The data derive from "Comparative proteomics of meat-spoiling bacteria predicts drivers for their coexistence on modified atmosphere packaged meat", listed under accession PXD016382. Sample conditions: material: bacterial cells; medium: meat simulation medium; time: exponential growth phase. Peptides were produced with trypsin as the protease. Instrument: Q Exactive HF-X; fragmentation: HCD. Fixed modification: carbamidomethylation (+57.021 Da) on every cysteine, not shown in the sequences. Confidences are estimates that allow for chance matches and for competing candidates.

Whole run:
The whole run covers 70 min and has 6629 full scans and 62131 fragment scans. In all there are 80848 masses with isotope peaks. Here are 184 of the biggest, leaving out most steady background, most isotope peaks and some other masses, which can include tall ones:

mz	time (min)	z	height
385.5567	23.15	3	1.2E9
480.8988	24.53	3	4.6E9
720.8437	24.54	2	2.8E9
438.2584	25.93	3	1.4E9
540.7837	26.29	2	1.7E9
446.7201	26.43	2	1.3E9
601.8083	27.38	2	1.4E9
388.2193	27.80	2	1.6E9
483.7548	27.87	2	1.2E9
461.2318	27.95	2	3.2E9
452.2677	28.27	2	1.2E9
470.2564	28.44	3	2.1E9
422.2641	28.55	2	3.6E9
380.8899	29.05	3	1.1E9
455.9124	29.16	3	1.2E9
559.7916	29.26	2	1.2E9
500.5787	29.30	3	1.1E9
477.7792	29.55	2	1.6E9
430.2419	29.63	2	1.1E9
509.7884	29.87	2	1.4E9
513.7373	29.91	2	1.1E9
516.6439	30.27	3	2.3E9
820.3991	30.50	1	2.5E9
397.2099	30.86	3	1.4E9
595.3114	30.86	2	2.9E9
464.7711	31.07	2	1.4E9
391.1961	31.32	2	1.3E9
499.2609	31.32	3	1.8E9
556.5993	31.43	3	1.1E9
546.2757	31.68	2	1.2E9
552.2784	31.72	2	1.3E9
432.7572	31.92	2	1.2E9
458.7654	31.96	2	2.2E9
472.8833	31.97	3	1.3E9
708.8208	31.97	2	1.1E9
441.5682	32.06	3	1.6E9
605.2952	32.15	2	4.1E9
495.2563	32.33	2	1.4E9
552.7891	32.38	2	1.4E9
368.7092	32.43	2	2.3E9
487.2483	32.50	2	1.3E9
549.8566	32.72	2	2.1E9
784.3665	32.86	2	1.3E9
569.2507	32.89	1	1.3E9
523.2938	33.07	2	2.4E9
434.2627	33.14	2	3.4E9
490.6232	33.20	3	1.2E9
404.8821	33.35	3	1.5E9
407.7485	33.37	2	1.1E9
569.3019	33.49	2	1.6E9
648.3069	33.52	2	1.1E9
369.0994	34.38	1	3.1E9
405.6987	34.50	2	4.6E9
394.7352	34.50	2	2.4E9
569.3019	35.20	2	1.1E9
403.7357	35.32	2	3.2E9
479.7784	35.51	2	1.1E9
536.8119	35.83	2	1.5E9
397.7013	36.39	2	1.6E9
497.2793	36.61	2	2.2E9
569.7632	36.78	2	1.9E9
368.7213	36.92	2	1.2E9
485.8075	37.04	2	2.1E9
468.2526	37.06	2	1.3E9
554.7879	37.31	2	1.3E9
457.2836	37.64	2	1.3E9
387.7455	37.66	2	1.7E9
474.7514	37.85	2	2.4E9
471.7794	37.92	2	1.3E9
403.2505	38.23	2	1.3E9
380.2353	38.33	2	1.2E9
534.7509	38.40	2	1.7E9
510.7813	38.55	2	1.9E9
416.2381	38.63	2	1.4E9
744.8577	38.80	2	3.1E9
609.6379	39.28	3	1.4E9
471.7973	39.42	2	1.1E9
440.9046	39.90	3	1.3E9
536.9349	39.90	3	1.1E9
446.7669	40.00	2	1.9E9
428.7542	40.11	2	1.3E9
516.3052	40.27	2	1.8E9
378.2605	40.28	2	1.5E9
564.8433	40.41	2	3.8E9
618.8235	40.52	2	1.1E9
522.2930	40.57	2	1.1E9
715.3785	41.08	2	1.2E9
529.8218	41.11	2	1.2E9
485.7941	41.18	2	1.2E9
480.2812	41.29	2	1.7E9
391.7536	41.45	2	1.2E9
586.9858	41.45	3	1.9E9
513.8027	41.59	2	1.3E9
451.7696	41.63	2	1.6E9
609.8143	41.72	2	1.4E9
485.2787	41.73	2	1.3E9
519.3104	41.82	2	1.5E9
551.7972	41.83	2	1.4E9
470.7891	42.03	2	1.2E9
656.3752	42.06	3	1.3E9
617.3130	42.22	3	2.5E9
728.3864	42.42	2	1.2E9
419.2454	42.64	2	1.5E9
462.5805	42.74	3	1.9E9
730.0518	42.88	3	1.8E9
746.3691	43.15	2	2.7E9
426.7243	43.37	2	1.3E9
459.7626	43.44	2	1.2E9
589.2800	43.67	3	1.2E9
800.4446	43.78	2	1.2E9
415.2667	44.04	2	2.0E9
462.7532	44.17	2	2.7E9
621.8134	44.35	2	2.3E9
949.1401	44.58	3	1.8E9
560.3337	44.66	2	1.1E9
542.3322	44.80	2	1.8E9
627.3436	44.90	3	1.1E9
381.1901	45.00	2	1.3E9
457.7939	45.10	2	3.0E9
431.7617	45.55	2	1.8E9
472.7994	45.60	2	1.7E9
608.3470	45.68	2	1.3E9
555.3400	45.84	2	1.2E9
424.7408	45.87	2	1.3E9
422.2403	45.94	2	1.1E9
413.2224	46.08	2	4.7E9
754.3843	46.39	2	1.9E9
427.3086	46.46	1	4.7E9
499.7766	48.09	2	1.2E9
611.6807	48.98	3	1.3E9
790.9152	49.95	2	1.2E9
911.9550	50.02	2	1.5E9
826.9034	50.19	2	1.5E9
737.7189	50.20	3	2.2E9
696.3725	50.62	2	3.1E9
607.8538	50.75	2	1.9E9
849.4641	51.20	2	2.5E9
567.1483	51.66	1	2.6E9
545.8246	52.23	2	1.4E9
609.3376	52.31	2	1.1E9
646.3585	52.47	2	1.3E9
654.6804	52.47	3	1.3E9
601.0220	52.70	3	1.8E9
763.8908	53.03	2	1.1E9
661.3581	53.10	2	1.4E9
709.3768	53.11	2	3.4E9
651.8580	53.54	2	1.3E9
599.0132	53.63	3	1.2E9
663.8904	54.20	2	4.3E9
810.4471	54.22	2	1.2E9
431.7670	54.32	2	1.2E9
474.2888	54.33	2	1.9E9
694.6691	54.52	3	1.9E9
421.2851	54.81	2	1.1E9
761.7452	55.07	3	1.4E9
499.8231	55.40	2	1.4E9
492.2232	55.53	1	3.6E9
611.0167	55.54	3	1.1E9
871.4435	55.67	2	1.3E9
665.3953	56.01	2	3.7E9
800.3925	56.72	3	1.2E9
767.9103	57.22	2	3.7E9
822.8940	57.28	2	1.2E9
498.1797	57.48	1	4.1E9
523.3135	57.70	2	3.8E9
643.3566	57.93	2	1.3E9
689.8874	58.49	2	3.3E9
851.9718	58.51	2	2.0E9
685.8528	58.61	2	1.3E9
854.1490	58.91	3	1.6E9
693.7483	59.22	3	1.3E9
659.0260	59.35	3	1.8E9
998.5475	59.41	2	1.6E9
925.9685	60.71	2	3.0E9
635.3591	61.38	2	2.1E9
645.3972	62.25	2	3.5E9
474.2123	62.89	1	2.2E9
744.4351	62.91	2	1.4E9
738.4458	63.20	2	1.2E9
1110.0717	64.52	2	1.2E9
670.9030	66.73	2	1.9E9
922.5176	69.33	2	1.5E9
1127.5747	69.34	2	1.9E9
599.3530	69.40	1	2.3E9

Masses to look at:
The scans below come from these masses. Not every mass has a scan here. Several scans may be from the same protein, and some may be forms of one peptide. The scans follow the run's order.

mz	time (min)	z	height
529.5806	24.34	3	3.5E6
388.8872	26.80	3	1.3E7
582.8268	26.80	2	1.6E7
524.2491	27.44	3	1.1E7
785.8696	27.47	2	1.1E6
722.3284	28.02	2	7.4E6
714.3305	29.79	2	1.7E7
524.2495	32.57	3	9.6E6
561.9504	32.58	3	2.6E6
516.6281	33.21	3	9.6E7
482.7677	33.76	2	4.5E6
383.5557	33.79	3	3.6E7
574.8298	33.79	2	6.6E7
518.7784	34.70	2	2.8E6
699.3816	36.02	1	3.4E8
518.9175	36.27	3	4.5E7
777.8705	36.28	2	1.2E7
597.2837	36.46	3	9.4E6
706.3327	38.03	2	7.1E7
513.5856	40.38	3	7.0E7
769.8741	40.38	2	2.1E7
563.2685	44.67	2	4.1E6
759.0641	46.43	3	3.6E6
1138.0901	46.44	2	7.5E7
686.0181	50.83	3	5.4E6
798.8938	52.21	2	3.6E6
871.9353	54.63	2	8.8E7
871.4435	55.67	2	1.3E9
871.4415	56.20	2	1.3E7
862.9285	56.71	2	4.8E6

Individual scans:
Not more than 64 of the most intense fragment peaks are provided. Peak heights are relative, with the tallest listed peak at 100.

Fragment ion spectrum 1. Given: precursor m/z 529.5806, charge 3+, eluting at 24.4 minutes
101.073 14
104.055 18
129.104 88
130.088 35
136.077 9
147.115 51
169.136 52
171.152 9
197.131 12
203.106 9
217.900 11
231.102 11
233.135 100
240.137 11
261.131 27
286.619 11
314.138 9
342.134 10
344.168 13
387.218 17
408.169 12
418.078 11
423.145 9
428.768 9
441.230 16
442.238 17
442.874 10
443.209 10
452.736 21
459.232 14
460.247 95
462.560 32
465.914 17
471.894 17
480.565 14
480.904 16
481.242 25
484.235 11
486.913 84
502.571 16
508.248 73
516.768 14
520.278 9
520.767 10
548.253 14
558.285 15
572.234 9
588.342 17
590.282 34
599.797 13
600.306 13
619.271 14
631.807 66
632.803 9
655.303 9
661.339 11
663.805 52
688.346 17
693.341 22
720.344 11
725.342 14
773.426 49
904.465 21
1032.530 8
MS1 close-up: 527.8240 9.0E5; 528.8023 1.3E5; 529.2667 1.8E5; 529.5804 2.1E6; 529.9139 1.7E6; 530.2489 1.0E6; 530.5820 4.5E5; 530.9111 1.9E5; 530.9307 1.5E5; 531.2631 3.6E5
Ion assignments:
233.135 → a2
460.247 → y4
129.104 → y1-H2O
508.248 → p-CH4SO³⁺
663.805 → y11²⁺
147.115 → y1
773.426 → y7
130.088 → y1-NH3
261.131 → b2
481.242 → y12³⁺+2i
452.736 → y8²⁺
904.465 → y8
104.055 → immonium M
588.342 → y5
442.238 → y4-H2O
387.218 → y7²⁺
480.904 → y12³⁺+i
516.768 → y9²⁺
101.073 → immonium Q
480.565 → y12³⁺
408.169 → internal-LMM(diox)
197.131 → b2-CH4SO
720.344 → y12²⁺
443.209 → y11³⁺+i
442.874 → y11³⁺
314.138 → internal-PSE
423.145 → internal-MM(diox)Q
1032.530 → y9
Candidates:
  M(ox)LMM(diox)QMGQKPSEK, probability 60%
  M(ox)LM(diox)MQMGQKPSEK, probability 25%
Localization is not certain.

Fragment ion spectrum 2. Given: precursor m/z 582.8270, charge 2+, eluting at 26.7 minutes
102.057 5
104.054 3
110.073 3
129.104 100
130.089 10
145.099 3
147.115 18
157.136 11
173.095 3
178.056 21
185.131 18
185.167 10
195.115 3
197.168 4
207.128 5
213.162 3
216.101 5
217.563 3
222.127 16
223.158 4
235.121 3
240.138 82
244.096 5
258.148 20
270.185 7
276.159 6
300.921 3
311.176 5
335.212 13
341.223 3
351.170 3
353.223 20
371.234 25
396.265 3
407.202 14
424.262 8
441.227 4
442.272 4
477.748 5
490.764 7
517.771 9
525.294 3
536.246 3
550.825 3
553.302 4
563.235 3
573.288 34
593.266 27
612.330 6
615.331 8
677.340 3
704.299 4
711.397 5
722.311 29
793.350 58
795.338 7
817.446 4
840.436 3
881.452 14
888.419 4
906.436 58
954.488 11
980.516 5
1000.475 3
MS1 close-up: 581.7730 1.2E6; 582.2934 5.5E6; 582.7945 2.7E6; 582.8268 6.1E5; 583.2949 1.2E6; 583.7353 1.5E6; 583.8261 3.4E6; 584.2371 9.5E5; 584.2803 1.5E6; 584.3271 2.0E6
Ion assignments:
129.104 → y1-H2O
371.234 → b4
353.223 → b4-H2O
147.115 → y1
185.131 → b2
881.452 → y8
157.136 → a2
130.089 → y1-NH3
424.262 → b5-H2O
490.764 → y9²⁺
102.057 → immonium E
980.516 → y9
442.272 → b5
441.227 → y8²⁺
550.825 → p-CH4SO²⁺
104.054 → immonium M
Candidates:
  ALVSAAEM(ox)TKK, probability 99%
Apparently also in the isolation window: IVNEVSHVNR, charge 2, m/z 583.83; its peaks: b2 213.162, y4 525.294, y5 612.330, y6 711.397, y8 954.488

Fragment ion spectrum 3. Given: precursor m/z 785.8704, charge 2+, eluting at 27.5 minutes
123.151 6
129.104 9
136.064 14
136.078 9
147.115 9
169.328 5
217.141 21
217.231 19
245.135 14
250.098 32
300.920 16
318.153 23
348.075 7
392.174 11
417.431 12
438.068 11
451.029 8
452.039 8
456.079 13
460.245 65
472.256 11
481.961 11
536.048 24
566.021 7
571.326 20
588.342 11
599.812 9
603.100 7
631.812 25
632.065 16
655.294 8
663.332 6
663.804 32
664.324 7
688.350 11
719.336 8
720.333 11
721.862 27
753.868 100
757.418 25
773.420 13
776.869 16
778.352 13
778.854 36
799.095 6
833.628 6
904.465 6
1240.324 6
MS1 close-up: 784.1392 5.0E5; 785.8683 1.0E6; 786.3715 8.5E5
Ion assignments:
753.868 → p-CH4SO²⁺
460.245 → y4
663.804 → y11²⁺
217.141 → a2
776.869 → p-H2O²⁺
245.135 → b2
773.420 → y7
392.174 → b3
588.342 → y5
129.104 → y1-H2O
147.115 → y1
655.294 → y11-NH3²⁺
904.465 → y8
Candidates:
  MLM(ox)M(ox)QMGQKPSEK, probability 95%

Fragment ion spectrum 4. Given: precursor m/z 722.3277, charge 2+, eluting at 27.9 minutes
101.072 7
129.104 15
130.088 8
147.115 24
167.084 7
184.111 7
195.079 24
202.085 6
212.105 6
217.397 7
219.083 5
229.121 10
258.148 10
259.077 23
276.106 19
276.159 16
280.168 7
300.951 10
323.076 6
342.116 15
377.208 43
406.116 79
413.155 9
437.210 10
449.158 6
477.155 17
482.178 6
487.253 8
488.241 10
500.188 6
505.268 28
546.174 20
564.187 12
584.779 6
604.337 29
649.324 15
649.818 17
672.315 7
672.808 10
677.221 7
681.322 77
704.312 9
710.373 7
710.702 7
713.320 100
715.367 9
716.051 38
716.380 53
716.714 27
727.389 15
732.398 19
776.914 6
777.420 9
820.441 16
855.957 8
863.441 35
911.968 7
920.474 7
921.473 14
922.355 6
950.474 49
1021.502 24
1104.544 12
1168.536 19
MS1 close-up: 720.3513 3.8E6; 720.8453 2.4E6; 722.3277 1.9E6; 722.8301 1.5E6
Ion assignments:
713.320 → p-H2O²⁺
406.116 → b3-NH3
950.474 → y8
377.208 → y3
863.441 → y7
604.337 → y5
505.268 → y4
1021.502 → y9
147.115 → y1
259.077 → b2-NH3
276.106 → b2
732.398 → y6
477.155 → b4-NH3
276.159 → y2
129.104 → y1-H2O
564.187 → b5-NH3
1104.544 → y10-CH4SO
258.148 → y2-H2O
488.241 → y4-NH3
715.367 → y6-NH3
130.088 → y1-NH3
487.253 → y4-H2O
101.072 → a1
584.779 → y10²⁺
922.355 → b8-NH3
212.105 → b2-CH4SO
219.083 → internal-M(ox)A
Candidates:
  QM(ox)M(ox)ASMQVQTEK, probability 99%

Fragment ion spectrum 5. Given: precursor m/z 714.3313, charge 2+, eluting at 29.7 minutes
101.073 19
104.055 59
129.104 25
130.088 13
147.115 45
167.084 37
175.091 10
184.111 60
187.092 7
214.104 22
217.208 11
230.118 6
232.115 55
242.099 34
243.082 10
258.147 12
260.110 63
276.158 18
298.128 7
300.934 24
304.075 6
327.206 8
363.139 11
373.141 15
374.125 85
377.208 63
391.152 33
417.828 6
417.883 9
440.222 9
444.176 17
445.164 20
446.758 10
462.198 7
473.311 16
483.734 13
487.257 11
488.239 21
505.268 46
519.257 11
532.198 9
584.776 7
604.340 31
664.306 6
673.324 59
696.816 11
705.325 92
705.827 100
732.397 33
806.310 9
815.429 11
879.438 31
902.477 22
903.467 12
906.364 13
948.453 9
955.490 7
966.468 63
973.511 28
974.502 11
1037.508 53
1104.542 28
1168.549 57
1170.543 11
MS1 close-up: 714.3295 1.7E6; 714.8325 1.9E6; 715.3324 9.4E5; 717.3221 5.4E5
Against scan 4, this peptide measures about 15.99 Da lighter. Shared peaks include scan 4's y1, y2, y3, y4, y5, y6 and y10²⁺. Shifted by that mass: scan 4's b2 to 260.110.
Ion assignments:
705.827 → p-H2O²⁺+i
705.325 → p-H2O²⁺
374.125 → b3-NH3
377.208 → y3
966.468 → y8
260.110 → b2
104.055 → immonium M
1168.549 → y10
232.115 → a2
1037.508 → y9
505.268 → y4
147.115 → y1
242.099 → b2-H2O
732.397 → y6
391.152 → b3
879.438 → y7
604.340 → y5
973.511 → y9-CH4SO
1104.542 → y10-CH4SO
129.104 → y1-H2O
488.239 → y4-NH3
445.164 → b4-NH3
101.073 → a1
276.158 → y2
444.176 → b4-H2O
373.141 → b3-H2O
130.088 → y1-NH3
906.364 → b8-NH3
483.734 → y8²⁺
258.147 → y2-H2O
487.257 → y4-H2O
519.257 → y9²⁺
363.139 → internal-SM(ox)Q
243.082 → b2-NH3
948.453 → y8-H2O
440.222 → y7²⁺
532.198 → b5-NH3
806.310 → b7-H2O
584.776 → y10²⁺
230.118 → internal-QT
Candidates:
  QMMASM(ox)QVQTEK, probability 99%

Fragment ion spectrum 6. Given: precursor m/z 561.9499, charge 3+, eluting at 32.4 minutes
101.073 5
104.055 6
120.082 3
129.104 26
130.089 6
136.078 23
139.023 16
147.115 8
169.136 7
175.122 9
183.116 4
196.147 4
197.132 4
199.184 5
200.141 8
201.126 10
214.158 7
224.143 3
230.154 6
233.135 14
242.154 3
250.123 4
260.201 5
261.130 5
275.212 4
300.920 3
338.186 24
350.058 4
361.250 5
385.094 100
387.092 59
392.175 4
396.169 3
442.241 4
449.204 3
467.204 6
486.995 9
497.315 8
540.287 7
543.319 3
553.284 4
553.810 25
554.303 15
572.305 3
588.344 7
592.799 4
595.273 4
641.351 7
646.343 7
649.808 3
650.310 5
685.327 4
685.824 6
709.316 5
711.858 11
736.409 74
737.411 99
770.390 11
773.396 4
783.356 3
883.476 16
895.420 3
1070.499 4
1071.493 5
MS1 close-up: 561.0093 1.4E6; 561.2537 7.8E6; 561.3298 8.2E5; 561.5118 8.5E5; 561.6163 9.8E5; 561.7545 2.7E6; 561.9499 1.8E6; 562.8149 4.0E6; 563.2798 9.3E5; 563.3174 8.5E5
Ion assignments:
129.104 → y1-H2O
233.135 → a2
711.858 → y12²⁺
147.115 → y1
540.287 → p-CH4SO³⁺
646.343 → y11²⁺
588.344 → y5
104.055 → immonium M
130.089 → y1-NH3
101.073 → immonium Q
261.130 → b2
275.212 → y2
197.132 → b2-CH4SO
392.175 → b3
572.305 → y10-NH3²⁺
Candidates:
  M(ox)LMMQMGQKPSEKK as its M+1 isotope, probability 65%

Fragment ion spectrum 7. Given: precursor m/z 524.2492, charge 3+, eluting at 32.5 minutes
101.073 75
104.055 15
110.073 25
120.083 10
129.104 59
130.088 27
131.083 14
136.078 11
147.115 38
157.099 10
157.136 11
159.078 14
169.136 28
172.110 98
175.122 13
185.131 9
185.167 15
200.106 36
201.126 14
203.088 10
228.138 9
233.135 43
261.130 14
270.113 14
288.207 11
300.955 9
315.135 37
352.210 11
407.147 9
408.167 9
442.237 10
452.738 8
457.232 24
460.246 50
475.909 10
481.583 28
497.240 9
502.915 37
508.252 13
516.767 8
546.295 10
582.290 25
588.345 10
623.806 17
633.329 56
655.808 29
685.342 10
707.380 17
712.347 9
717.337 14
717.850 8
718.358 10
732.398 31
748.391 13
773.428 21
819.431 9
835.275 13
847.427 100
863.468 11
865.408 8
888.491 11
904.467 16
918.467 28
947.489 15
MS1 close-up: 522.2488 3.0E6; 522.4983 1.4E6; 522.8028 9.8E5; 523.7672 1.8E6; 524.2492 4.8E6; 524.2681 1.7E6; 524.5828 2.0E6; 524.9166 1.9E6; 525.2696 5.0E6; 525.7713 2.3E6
Same neutral mass as scan 3, at another charge, but 5 min later. A modification may sit on another residue here, which would move the fragments between the two sites. Recurring here: scan 3's y1, y4, y5, y7 and y8.
Ion assignments:
101.073 → immonium Q
129.104 → y1-H2O
460.246 → y4
233.135 → a2
147.115 → y1
502.915 → p-CH4SO³⁺
655.808 → y11²⁺
130.088 → y1-NH3
582.290 → y10²⁺
773.428 → y7
623.806 → y11-CH4SO²⁺
904.467 → y8
104.055 → immonium M
261.130 → b2
508.252 → y9-NH3²⁺
442.237 → y4-H2O
588.345 → y5
408.167 → b3
712.347 → y12²⁺
407.147 → internal-M(ox)MQ
452.738 → y8²⁺
516.767 → y9²⁺
Candidates:
  M(ox)LM(ox)MQMGQKPSEK, probability 98%
Apparently also in the isolation window: VGAATETELR, charge 2, m/z 523.78; its peaks: b2 157.099, y1 175.122, b3 228.138, y2 288.207, y6 748.391, y7 819.431, y9 947.489

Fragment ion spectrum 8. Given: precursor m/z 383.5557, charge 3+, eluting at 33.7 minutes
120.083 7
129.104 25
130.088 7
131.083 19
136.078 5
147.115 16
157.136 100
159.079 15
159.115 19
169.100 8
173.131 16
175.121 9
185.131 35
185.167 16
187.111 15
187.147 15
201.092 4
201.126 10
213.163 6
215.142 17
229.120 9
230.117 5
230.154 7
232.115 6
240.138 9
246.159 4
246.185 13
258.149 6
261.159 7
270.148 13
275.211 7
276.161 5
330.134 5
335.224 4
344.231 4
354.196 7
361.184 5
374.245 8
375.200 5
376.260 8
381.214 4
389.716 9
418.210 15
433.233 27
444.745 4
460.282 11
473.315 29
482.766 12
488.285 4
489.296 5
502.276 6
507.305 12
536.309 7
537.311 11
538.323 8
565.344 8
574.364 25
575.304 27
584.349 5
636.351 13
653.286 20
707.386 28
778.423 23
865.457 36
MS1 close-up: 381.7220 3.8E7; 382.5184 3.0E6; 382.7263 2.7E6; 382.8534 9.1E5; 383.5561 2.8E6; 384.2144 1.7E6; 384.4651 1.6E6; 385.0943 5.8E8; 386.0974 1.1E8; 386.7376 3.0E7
Against scan 2, this peptide measures about 15.99 Da lighter. Shared peaks include that scan's b2 and y1. Moved by the same mass, divided by the ion's charge: scan 2's y8 to 865.457, y8²⁺ to 433.233, y9²⁺ to 482.766.
Ion assignments:
157.136 → a2
865.457 → y8
185.131 → b2
707.386 → y6
433.233 → y8²⁺
129.104 → y1-H2O
778.423 → y7
147.115 → y1
636.351 → y5
507.305 → y4
482.766 → y9²⁺
240.138 → internal-VSA-H2O
389.716 → y7²⁺
376.260 → y3
354.196 → y6²⁺
130.088 → y1-NH3
275.211 → y2
258.149 → internal-VSA
230.117 → internal-SAA
489.296 → y4-H2O
Candidates:
  ALVSAAEMTKK, probability 99%

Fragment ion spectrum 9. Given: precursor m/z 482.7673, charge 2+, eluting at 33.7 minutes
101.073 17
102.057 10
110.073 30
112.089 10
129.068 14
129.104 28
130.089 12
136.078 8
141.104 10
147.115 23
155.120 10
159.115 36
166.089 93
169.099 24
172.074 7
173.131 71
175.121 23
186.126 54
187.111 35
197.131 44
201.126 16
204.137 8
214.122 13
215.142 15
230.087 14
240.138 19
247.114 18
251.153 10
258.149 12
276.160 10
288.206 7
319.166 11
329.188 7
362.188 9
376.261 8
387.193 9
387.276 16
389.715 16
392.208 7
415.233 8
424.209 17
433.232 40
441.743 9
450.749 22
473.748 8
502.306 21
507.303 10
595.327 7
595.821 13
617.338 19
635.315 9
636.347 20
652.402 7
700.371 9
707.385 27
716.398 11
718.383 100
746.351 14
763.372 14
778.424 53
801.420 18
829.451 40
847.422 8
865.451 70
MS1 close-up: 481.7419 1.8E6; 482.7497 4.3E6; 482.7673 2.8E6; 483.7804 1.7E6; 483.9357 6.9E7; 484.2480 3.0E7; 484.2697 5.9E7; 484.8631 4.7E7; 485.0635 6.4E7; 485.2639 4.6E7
Relative to scan 8, the neutral mass is about 184.13 Da lighter. The two peak together, so the shorter may have broken off the longer in the ion source. The peaks in common include scan 8's y3, y4, y5, y6, y7, y7²⁺, y8 and y8²⁺.
Ion assignments:
865.451 → y8
778.424 → y7
433.232 → y8²⁺
159.115 → a2
187.111 → b2
129.104 → y1-H2O
707.385 → y6
169.099 → b2-H2O
147.115 → y1
636.347 → y5
240.138 → b3-H2O
389.715 → y7²⁺
258.149 → b3
130.089 → y1-NH3
102.057 → immonium E
507.303 → y4
376.261 → y3
329.188 → b4
Candidates:
  VSAAEMTKK, probability 99%

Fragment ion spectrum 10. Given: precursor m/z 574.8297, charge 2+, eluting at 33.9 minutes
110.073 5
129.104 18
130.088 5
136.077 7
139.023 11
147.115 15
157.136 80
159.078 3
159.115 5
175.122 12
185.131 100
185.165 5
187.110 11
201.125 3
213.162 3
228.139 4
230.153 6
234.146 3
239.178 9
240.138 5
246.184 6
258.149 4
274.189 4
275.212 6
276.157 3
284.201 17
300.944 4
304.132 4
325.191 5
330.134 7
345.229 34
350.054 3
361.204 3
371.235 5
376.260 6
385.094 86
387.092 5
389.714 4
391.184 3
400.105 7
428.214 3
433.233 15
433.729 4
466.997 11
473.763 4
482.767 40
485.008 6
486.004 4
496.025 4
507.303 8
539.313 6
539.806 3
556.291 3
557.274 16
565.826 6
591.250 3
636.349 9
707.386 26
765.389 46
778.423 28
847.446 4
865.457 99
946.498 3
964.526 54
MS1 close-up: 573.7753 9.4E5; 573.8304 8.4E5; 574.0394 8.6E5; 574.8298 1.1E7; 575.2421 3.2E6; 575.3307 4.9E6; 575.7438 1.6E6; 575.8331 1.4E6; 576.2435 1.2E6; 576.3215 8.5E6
Same neutral mass as scan 8, at another charge and at about the same time. Shared peaks include scan 8's y4, y5, y6, y7, y7²⁺, y8, y8²⁺ and y9²⁺.
Ion assignments:
185.131 → b2
865.457 → y8
157.136 → a2
964.526 → y9
482.767 → y9²⁺
778.423 → y7
707.386 → y6
129.104 → y1-H2O
284.201 → b3
433.233 → y8²⁺
147.115 → y1
187.110 → internal-VS
636.349 → y5
507.303 → y4
376.260 → y3
230.153 → internal-TK
539.313 → y10²⁺
275.212 → y2
565.826 → p-H2O²⁺
371.235 → b4
240.138 → internal-VSA-H2O
130.088 → y1-NH3
159.115 → internal-VS-CO
258.149 → internal-VSA
847.446 → y8-H2O
389.714 → y7²⁺
473.763 → y9-H2O²⁺
213.162 → internal-LV
159.078 → internal-SA
Candidates:
  ALVSAAEMTKK, probability 99%

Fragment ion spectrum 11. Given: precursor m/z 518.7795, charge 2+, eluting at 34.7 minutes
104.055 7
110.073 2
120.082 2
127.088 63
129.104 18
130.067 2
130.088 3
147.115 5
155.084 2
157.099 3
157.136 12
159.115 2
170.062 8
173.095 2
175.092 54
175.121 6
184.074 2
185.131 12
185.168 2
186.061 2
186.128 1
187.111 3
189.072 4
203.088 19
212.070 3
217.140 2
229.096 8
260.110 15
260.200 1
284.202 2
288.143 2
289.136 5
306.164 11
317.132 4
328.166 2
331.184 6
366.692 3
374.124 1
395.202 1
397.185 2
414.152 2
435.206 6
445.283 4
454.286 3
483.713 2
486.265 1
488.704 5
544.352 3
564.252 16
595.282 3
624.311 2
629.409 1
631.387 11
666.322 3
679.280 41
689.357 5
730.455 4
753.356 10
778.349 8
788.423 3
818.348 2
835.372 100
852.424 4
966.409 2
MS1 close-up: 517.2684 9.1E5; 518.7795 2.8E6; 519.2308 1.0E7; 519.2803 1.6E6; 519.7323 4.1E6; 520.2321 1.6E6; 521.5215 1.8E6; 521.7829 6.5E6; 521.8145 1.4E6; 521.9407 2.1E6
Against scan 2, this peptide measures about 128.10 Da lighter. The peaks in common include scan 2's b2 and y1. Moved by the same mass: that scan's y8 to 753.356 (y7 here), y9 to 852.424 (y8 here).
Ion assignments:
129.104 → y1-H2O
157.136 → a2
185.131 → b2
753.356 → y7
104.055 → immonium M
689.357 → y7-CH4SO
147.115 → y1
852.424 → y8
666.322 → y6
788.423 → y8-CH4SO
595.282 → y5
130.088 → y1-NH3
284.202 → b3
395.202 → y3
Candidates:
  ALVSAAEM(ox)TK, probability 99%
Apparently also in the isolation window: AMGVDEEMR, charge 2, m/z 519.23; its peaks: y1 175.121, b2 203.088, b3 260.110, y2 306.164, y3 435.206, y4 564.252, y5 679.280, y6 778.349, y7 835.372, y8 966.409

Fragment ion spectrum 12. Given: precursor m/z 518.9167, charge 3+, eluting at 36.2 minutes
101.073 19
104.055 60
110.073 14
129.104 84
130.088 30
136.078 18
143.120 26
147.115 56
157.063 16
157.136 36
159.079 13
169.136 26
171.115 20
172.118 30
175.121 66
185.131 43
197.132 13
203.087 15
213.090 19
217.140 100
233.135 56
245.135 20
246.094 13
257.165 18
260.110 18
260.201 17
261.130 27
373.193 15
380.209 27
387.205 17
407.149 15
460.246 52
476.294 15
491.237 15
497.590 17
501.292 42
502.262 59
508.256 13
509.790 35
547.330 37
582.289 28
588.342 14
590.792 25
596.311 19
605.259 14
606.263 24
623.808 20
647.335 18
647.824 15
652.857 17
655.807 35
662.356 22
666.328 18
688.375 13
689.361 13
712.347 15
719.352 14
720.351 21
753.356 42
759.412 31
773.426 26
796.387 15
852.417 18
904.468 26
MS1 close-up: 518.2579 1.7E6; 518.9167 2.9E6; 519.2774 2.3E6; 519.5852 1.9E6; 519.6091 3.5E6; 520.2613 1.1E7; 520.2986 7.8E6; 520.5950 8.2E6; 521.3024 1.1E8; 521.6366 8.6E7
Relative to scan 7, this peptide measures about 16.00 Da lighter. Shared peaks include that scan's y1, y4, y5, y7, y8, y10²⁺, y11²⁺ and y12²⁺. Moved by the same mass: that scan's b2 to 245.135.
Ion assignments:
217.140 → a2
129.104 → y1-H2O
104.055 → immonium M
147.115 → y1
460.246 → y4
655.807 → y11²⁺
130.088 → y1-NH3
582.289 → y10²⁺
773.426 → y7
904.468 → y8
623.808 → y11-CH4SO²⁺
245.135 → b2
101.073 → immonium Q
407.149 → internal-M(ox)MQ
712.347 → y12²⁺
588.342 → y5
508.256 → y9-NH3²⁺
Candidates:
  MLM(ox)MQMGQKPSEK, probability 85%
  MLMM(ox)QMGQKPSEK, probability 10%
Localization is not certain.

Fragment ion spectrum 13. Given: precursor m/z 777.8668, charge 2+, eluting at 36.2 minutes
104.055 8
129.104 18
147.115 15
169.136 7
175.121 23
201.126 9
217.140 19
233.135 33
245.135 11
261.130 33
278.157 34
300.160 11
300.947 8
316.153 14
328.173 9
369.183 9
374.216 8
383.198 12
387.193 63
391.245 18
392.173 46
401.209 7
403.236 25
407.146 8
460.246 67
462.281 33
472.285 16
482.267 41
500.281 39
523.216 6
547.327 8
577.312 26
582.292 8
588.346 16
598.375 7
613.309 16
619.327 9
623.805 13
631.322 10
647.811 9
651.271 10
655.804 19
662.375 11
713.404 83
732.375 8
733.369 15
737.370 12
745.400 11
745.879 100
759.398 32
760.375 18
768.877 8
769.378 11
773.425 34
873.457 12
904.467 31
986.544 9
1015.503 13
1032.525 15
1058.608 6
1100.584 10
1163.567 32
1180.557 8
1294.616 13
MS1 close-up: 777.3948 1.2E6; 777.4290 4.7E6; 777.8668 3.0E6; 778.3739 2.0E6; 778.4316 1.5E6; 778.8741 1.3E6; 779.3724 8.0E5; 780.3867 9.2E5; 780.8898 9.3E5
Same neutral mass as scan 12, in a different charge state and at about the same time. A modification may sit on another residue here, which would move the fragments between the two sites. The peaks in common include that scan's y1, y4, y5, y7, y8 and y10²⁺.
Ion assignments:
460.246 → y4
392.173 → b3
773.425 → y7
261.130 → b2
233.135 → a2
1163.567 → y10
904.467 → y8
129.104 → y1-H2O
588.346 → y5
147.115 → y1
1032.525 → y9
1015.503 → y9-NH3
1294.616 → y11
769.378 → p-H2O²⁺+i
651.271 → b5
328.173 → b3-CH4SO
647.811 → y11²⁺
104.055 → immonium M
768.877 → p-H2O²⁺
582.292 → y10²⁺
523.216 → b4
Candidates:
  M(ox)LMMQMGQKPSEK, probability 90%

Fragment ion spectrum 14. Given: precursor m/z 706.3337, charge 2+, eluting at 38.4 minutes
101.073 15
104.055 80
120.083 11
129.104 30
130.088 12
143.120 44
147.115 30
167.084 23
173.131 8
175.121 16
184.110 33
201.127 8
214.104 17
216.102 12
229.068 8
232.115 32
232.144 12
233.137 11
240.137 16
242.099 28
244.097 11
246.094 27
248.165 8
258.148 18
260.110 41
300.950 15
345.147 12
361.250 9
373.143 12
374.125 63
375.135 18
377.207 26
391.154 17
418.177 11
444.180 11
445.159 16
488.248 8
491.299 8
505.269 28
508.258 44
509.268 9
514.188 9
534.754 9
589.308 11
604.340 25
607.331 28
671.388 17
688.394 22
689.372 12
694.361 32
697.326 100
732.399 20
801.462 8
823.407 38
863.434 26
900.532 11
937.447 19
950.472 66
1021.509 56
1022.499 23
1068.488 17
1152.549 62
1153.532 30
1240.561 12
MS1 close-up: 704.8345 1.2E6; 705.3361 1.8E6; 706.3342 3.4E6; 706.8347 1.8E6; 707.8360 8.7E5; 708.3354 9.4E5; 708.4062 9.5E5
Against scan 5, the neutral mass is about 16.00 Da lighter. Recurring here: that scan's b2, b3, y1, y3, y4, y5 and y6. Moved by the same mass: that scan's y7 to 863.434, y8 to 950.472, y9 to 1021.509, y10 to 1152.549.
Ion assignments:
697.326 → p-H2O²⁺
104.055 → immonium M
950.472 → y8
374.125 → b3-NH3
1152.549 → y10
1021.509 → y9
260.110 → b2
232.115 → a2
129.104 → y1-H2O
147.115 → y1
505.269 → y4
242.099 → b2-H2O
863.434 → y7
377.207 → y3
604.340 → y5
732.399 → y6
258.148 → y2-H2O
391.154 → b3
445.159 → b4-NH3
101.073 → a1
373.143 → b3-H2O
130.088 → y1-NH3
418.177 → internal-ASMQ
444.180 → b4-H2O
488.248 → y4-NH3
Candidates:
  QMMASMQVQTEK, probability 99%

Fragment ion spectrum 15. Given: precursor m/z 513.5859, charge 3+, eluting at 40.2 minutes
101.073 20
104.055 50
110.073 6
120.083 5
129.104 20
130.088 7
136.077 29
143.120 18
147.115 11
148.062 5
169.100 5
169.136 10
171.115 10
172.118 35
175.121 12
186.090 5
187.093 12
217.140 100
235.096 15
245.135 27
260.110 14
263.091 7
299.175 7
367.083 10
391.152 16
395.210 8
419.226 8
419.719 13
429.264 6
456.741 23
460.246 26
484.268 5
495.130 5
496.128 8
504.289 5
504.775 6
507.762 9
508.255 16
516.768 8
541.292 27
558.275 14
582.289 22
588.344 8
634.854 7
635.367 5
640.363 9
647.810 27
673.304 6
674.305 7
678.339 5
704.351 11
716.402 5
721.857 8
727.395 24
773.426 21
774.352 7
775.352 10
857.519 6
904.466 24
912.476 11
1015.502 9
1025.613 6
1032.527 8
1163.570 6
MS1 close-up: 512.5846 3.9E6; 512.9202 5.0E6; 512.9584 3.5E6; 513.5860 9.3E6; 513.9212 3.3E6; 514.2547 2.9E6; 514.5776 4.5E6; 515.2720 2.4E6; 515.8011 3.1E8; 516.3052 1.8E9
Relative to scan 13, the neutral mass is about 15.98 Da lighter. Shared peaks include that scan's y4, y5, y7, y8, y9, y10, y10²⁺ and y11²⁺.
Ion assignments:
217.140 → a2
104.055 → immonium M
245.135 → b2
647.810 → y11²⁺
460.246 → y4
904.466 → y8
582.289 → y10²⁺
773.426 → y7
101.073 → immonium Q
129.104 → y1-H2O
391.152 → internal-MMQ
508.255 → y9-NH3²⁺
235.096 → internal-MM-CO
260.110 → internal-MQ
147.115 → y1
704.351 → y12²⁺
507.762 → y9-H2O²⁺
1015.502 → y9-NH3
516.768 → y9²⁺
1032.527 → y9
588.344 → y5
263.091 → internal-MM
130.088 → y1-NH3
1163.570 → y10
186.090 → internal-GQ
716.402 → y6
Candidates:
  MLMMQMGQKPSEK, probability 99%
Apparently also in the isolation window: DKQNYLTDYGYR, charge 3, m/z 512.58; its peaks: y1 175.121, y3 395.210, y4 558.275, y5 673.304, y6 774.352

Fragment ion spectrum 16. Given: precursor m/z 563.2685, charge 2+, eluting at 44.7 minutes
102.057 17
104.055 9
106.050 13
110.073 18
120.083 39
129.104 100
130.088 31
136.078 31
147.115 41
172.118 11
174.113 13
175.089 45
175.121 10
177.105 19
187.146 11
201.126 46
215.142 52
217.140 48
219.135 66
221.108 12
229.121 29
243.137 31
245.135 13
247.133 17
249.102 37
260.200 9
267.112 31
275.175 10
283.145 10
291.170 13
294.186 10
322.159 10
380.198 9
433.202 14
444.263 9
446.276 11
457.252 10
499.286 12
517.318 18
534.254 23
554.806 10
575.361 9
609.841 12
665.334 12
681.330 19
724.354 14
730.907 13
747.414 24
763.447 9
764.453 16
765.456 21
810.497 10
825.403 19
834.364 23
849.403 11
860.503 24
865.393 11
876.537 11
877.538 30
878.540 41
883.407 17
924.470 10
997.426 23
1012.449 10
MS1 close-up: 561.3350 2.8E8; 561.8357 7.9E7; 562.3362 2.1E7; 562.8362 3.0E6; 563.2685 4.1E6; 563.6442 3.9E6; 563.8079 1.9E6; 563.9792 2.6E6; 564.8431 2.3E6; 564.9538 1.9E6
Ion assignments:
129.104 → y1-H2O
147.115 → y1
120.083 → immonium F
130.088 → y1-NH3
136.078 → immonium Y
834.364 → y6
997.426 → y7
294.186 → y2
457.252 → y3
104.055 → immonium M
Candidates:
  KYMMDYFK, probability 99%

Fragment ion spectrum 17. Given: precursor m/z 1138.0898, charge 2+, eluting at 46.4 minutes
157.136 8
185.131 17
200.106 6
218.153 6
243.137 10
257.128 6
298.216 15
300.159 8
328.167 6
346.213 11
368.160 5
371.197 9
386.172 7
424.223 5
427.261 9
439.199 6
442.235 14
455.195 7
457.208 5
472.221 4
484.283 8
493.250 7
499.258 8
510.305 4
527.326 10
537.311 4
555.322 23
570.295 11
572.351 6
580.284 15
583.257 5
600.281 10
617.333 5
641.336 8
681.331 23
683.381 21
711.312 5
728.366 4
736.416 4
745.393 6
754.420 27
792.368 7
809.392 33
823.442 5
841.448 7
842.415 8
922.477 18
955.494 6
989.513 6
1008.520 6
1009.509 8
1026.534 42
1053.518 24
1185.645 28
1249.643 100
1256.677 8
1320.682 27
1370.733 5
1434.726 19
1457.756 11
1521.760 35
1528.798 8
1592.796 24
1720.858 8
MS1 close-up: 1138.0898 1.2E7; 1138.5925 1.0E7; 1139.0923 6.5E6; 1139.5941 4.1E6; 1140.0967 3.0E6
Ion assignments:
1249.643 → y12
1026.534 → b11
1521.760 → y15
809.392 → y8
1185.645 → y12-CH4SO
754.420 → b8
1320.682 → y13
1592.796 → y16
1053.518 → y10
681.331 → y7
555.322 → b6
683.381 → b7
1434.726 → y14
922.477 → y9
185.131 → b2
298.216 → b3
580.284 → y6
346.213 → y4
1457.756 → y15-CH4SO
527.326 → a6
243.137 → internal-LE
427.261 → b4
371.197 → internal-LEGA
1009.509 → b11-NH3
300.159 → internal-LEG
1720.858 → y17
1256.677 → y13-CH4SO
1528.798 → y16-CH4SO
484.283 → b5
157.136 → a2
841.448 → b9
493.250 → y5
792.368 → y8-NH3
386.172 → internal-EGAQ
257.128 → internal-GAQ
745.393 → y8-CH4SO
955.494 → b10
218.153 → y2
1008.520 → b11-H2O
328.167 → internal-GAQA
200.106 → internal-AQ
1370.733 → y14-CH4SO
823.442 → b9-H2O
617.333 → y7-CH4SO
537.311 → b6-H2O
Candidates:
  AILEGAQASNAPVMIQTSM(ox)GAAK, probability 99%

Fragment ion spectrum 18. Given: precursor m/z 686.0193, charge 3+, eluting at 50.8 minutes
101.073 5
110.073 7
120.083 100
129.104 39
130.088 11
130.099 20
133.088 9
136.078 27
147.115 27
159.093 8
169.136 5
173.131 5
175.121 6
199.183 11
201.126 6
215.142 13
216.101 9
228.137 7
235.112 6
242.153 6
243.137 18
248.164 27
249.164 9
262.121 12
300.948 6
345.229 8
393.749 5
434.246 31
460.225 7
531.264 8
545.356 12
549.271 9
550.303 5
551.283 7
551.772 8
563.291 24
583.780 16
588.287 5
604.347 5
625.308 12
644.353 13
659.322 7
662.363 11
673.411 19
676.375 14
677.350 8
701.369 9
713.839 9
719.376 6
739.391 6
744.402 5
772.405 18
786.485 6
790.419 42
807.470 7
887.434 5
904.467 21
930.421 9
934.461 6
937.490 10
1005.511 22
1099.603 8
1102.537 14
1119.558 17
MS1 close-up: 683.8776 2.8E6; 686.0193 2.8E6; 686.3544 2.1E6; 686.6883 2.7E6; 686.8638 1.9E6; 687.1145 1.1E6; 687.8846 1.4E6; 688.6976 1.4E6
Ion assignments:
120.083 → immonium F
790.419 → b8
129.104 → y1-H2O
434.246 → y3
248.164 → y2
147.115 → y1
136.078 → immonium Y
563.291 → y4
1005.511 → y8
904.467 → y7
772.405 → b8-H2O
243.137 → internal-LE
1119.558 → y9
1102.537 → y9-NH3
676.375 → y5
644.353 → b6-H2O
215.142 → internal-LE-CO
262.121 → internal-FN
625.308 → b12-NH3²⁺
130.088 → y1-NH3
662.363 → b6
937.490 → b9
549.271 → b5
701.369 → b7-H2O
216.101 → internal-NT
551.772 → y9-NH3²⁺
159.093 → immonium W
531.264 → b5-H2O
460.225 → b4-H2O
228.137 → internal-NL
551.283 → y9-H2O²⁺
235.112 → internal-YA
719.376 → b7
242.153 → internal-AIG
887.434 → y7-NH3
Candidates:
  EGKYAIGAFNTNNLEWTK, probability 99%

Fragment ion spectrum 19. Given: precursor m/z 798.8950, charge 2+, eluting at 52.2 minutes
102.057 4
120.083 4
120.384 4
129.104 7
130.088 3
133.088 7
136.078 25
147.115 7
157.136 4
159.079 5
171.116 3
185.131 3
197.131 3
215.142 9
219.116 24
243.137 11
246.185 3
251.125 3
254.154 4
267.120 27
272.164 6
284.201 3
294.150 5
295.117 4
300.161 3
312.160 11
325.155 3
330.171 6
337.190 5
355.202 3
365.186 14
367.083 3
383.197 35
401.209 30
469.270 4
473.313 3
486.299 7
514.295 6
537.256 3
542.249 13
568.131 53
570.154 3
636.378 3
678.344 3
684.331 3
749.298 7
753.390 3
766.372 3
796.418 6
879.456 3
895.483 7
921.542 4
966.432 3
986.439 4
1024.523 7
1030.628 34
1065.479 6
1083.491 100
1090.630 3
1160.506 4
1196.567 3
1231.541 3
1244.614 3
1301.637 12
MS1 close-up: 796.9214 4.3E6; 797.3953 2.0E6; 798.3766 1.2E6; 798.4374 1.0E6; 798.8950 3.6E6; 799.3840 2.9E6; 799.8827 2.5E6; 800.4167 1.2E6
Ion assignments:
267.120 → a2
136.078 → immonium Y
147.115 → y1
129.104 → y1-H2O
295.117 → b2
130.088 → y1-NH3
879.456 → y7-NH3
246.185 → y2
Candidates:
  YMGGYKVCYDLVK as its M+1 isotope, probability 35%

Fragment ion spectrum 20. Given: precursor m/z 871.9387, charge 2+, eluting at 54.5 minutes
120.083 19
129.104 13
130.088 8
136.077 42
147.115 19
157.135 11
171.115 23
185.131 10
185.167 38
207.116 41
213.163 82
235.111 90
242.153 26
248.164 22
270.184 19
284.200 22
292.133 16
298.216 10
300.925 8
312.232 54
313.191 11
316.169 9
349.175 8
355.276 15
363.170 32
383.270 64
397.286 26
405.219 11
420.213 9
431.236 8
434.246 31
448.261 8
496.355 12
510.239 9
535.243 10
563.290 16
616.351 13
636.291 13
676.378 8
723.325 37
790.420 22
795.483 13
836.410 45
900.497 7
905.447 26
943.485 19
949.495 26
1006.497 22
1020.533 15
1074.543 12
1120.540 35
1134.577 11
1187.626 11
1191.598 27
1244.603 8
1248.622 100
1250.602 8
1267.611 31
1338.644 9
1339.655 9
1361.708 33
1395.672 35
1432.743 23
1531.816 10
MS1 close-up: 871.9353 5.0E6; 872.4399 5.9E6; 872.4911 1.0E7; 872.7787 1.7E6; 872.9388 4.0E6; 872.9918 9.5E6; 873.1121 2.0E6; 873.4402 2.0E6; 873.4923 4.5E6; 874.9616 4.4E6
Compared with scan 18, this peptide measures about 313.17 Da lighter. Shared peaks include that scan's y1, y2, y3, y4 and y5.
Ion assignments:
235.111 → b2
136.077 → immonium Y
207.116 → a2
1120.540 → y9
1395.672 → y12
363.170 → internal-FNT
1267.611 → y10
434.246 → y3
905.447 → y7
242.153 → internal-AIG
248.164 → y2
1006.497 → y8
790.420 → y6
147.115 → y1
120.083 → immonium F
563.290 → y4
129.104 → y1-H2O
313.191 → internal-AIGA
405.219 → b4
1339.655 → y11+i
1338.644 → y11
676.378 → y5
130.088 → y1-NH3
Candidates:
  YAIGAFNTN(deam)NLEWTK, probability 95%

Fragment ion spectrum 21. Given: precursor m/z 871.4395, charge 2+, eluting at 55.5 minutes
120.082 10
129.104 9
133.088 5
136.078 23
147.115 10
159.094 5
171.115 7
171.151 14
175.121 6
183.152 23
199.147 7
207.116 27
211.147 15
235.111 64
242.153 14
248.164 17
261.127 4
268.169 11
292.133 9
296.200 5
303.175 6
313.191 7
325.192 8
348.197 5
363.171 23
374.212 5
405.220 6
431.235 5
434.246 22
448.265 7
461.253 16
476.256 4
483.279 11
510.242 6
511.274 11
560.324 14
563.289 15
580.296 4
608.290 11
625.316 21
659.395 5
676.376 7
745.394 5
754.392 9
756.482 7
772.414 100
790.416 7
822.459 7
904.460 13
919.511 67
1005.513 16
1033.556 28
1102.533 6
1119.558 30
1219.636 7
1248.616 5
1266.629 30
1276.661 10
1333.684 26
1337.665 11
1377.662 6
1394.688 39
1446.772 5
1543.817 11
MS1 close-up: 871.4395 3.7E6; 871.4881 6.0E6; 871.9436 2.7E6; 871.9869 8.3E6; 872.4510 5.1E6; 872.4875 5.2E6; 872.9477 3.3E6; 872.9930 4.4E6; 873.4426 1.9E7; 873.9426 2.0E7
Relative to scan 20, the neutral mass is about 1.00 Da lighter. Recurring here: scan 20's b2, b4, y1, y2, y3, y4, y5 and y6. Shifted by that mass: that scan's y7 to 904.460, y8 to 1005.513, y9 to 1119.558, y10 to 1266.629, y11 to 1337.665.
Ion assignments:
772.414 → y6-H2O
235.111 → b2
1394.688 → y12
1119.558 → y9
1266.629 → y10
207.116 → a2
363.171 → internal-FNT
136.078 → immonium Y
434.246 → y3
248.164 → y2
1005.513 → y8
563.289 → y4
242.153 → internal-AIG
904.460 → y7
1337.665 → y11
147.115 → y1
120.082 → immonium F
129.104 → y1-H2O
754.392 → y13²⁺
171.115 → internal-IG
448.265 → a5
313.191 → internal-AIGA
676.376 → y5
790.416 → y6
405.220 → b4
1102.533 → y9-NH3
1377.662 → y12-NH3
1248.616 → y10-H2O
348.197 → b3
159.094 → immonium W
476.256 → b5
Candidates:
  YAIGAFNTNNLEWTK, probability 99%
Apparently also in the isolation window: VVPLGGWNPYVVSAQR, charge 2, m/z 871.49; its peaks: y1 175.121, b2 199.147, b3 296.200, y4 461.253, y5 560.324, y6 659.395, y7 822.459, y8 919.511, y9 1033.556, y10 1219.636, y11 1276.661, y12 1333.684, y13 1446.772, y14 1543.817

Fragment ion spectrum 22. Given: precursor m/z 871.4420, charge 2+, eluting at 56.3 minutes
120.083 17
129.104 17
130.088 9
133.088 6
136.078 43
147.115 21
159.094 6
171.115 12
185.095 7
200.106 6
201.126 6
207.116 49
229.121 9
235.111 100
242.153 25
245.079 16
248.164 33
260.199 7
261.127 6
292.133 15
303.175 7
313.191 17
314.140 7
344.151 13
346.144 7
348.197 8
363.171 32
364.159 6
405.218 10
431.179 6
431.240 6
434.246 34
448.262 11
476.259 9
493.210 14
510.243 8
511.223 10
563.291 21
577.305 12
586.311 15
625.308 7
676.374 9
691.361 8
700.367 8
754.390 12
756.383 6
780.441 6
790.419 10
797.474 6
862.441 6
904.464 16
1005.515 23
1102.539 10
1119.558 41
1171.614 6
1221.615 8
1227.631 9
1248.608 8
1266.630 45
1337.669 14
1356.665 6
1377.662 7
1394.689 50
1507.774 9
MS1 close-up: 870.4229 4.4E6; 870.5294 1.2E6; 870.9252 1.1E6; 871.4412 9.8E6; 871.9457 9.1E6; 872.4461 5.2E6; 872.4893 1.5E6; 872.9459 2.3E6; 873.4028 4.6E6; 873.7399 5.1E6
The same precursor as scan 21. Shared peaks include that scan's y6, y7, y8, y9, y10, y11, y12 and y13²⁺.
Ion assignments:
235.111 → b2
1394.689 → y12
207.116 → a2
1266.630 → y10
136.078 → immonium Y
1119.558 → y9
434.246 → y3
248.164 → y2
363.171 → internal-FNT
242.153 → internal-AIG
1005.515 → y8
563.291 → y4
147.115 → y1
120.083 → immonium F
129.104 → y1-H2O
313.191 → internal-AIGA
904.464 → y7
1337.669 → y11
754.390 → y13²⁺
171.115 → internal-IG
448.262 → a5
405.218 → b4
790.419 → y6
1102.539 → y9-NH3
676.374 → y5
1507.774 → y13
130.088 → y1-NH3
476.259 → b5
1248.608 → y10-H2O
348.197 → b3
625.308 → y10-NH3²⁺
1377.662 → y12-NH3
159.094 → immonium W
862.441 → p-H2O²⁺
Candidates:
  YAIGAFNTNNLEWTK, probability 99%

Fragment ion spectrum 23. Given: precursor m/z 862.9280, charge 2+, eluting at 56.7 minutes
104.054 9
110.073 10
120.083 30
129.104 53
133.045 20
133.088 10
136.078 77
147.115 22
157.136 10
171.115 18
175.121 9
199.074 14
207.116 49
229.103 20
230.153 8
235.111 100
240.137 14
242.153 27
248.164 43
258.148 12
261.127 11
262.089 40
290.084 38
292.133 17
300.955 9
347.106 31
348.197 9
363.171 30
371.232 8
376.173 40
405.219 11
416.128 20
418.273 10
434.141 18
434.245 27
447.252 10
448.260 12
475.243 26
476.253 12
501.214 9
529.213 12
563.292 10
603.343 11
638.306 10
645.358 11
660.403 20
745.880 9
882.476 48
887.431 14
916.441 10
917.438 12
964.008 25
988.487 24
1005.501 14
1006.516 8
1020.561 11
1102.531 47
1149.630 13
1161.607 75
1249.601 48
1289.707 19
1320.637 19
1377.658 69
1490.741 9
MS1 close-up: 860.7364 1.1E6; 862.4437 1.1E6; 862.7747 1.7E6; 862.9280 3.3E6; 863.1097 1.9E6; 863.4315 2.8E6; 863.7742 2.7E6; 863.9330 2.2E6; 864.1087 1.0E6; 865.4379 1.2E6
Ion assignments:
235.111 → b2
136.078 → immonium Y
1377.658 → y12
129.104 → y1-H2O
207.116 → a2
1249.601 → y10
1102.531 → y9
248.164 → y2
363.171 → internal-FNT
120.083 → immonium F
242.153 → internal-AIG
434.245 → y3
988.487 → y8
147.115 → y1
1320.637 → y11
171.115 → internal-IG
199.074 → internal-TN(-nh3)
887.431 → y7
448.260 → a5
476.253 → b5
405.219 → b4
563.292 → y4
1490.741 → y13
745.880 → y13²⁺
348.197 → b3
230.153 → y2-H2O
Candidates:
  YAIGAFNTN(-nh3)NLEWTK, probability 35%
  YAIGAFNTNN(-nh3)LEWTK, probability 30%
  YAIGAFN(-nh3)TNNLEWTK, probability 5%
Localization is not certain.

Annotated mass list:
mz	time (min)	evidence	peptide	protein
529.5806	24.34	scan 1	M(ox)LMM(diox)QMGQKPSEK (site uncertain)	UPF0154 protein RAK27_05755 (A0AAW9JWY2)
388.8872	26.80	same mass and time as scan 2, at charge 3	ALVSAAEM(ox)TKK	Class II fructose-bisphosphate aldolase (A0AAW9KCY8)
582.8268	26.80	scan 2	ALVSAAEM(ox)TKK	Class II fructose-bisphosphate aldolase (A0AAW9KCY8)
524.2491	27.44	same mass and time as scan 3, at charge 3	MLM(ox)M(ox)QMGQKPSEK	UPF0154 protein RAK27_05755 (A0AAW9JWY2)
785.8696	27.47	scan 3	MLM(ox)M(ox)QMGQKPSEK	UPF0154 protein RAK27_05755 (A0AAW9JWY2)
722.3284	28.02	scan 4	QM(ox)M(ox)ASMQVQTEK	UPF0154 protein RAK27_05755 (A0AAW9JWY2)
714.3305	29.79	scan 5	QMMASM(ox)QVQTEK	UPF0154 protein RAK27_05755 (A0AAW9JWY2)
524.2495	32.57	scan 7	M(ox)LM(ox)MQMGQKPSEK	UPF0154 protein RAK27_05755 (A0AAW9JWY2)
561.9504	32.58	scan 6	M(ox)LMMQMGQKPSEKK as its M+1 isotope (uncertain)	UPF0154 protein RAK27_05755 (A0AAW9JWY2), if the peptide is right
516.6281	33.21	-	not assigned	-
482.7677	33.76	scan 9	VSAAEMTKK	Class II fructose-bisphosphate aldolase (A0AAW9KCY8)
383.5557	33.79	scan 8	ALVSAAEMTKK	Class II fructose-bisphosphate aldolase (A0AAW9KCY8)
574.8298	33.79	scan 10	ALVSAAEMTKK	Class II fructose-bisphosphate aldolase (A0AAW9KCY8)
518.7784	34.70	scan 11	ALVSAAEM(ox)TK	Class II fructose-bisphosphate aldolase (A0AAW9KCY8)
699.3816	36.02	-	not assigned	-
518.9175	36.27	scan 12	MLM(ox)MQMGQKPSEK (site uncertain)	UPF0154 protein RAK27_05755 (A0AAW9JWY2)
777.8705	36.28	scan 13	M(ox)LMMQMGQKPSEK	UPF0154 protein RAK27_05755 (A0AAW9JWY2)
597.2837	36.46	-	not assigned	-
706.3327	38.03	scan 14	QMMASMQVQTEK	UPF0154 protein RAK27_05755 (A0AAW9JWY2)
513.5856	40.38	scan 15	MLMMQMGQKPSEK	UPF0154 protein RAK27_05755 (A0AAW9JWY2)
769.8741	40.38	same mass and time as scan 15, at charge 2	MLMMQMGQKPSEK	UPF0154 protein RAK27_05755 (A0AAW9JWY2)
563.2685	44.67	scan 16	KYMMDYFK	UPF0154 protein RAK27_05755 (A0AAW9JWY2)
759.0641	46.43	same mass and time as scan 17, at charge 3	AILEGAQASNAPVMIQTSM(ox)GAAK	Class II fructose-bisphosphate aldolase (A0AAW9KCY8)
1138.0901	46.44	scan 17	AILEGAQASNAPVMIQTSM(ox)GAAK	Class II fructose-bisphosphate aldolase (A0AAW9KCY8)
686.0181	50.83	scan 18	EGKYAIGAFNTNNLEWTK	Class II fructose-bisphosphate aldolase (A0AAW9KCY8)
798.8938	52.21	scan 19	YMGGYKVCYDLVK as its M+1 isotope (only a guess)	a variant or close relative of Class II fructose-bisphosphate aldolase (A0AAW9KCY8), if the peptide is right
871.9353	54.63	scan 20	YAIGAFNTN(deam)NLEWTK	Class II fructose-bisphosphate aldolase (A0AAW9KCY8)
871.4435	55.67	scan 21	YAIGAFNTNNLEWTK	Class II fructose-bisphosphate aldolase (A0AAW9KCY8)
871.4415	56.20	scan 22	YAIGAFNTNNLEWTK	Class II fructose-bisphosphate aldolase (A0AAW9KCY8)
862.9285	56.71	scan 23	YAIGAFNTN(-nh3)NLEWTK (only a guess)	Class II fructose-bisphosphate aldolase (A0AAW9KCY8), if the peptide is right

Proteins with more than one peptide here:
- Scans 1, 3, 4, 5, 7, 12, 13, 14, 15 and 16: 3 peptides of UPF0154 protein RAK27_05755 (RAK27_05755, A0AAW9JWY2). These scans cover residues 27-34, 46-58 and 62-73 of its 78 residues. Scan 6 may belong here too.
- Scans 2, 8, 9, 10, 11, 17, 18, 20, 21 and 22: 6 peptides of Class II fructose-bisphosphate aldolase (RAK27_14945, A0AAW9KCY8). These scans cover residues 2-12 and 15-55 of its 288 residues. Scans 19 and 23 may belong here too.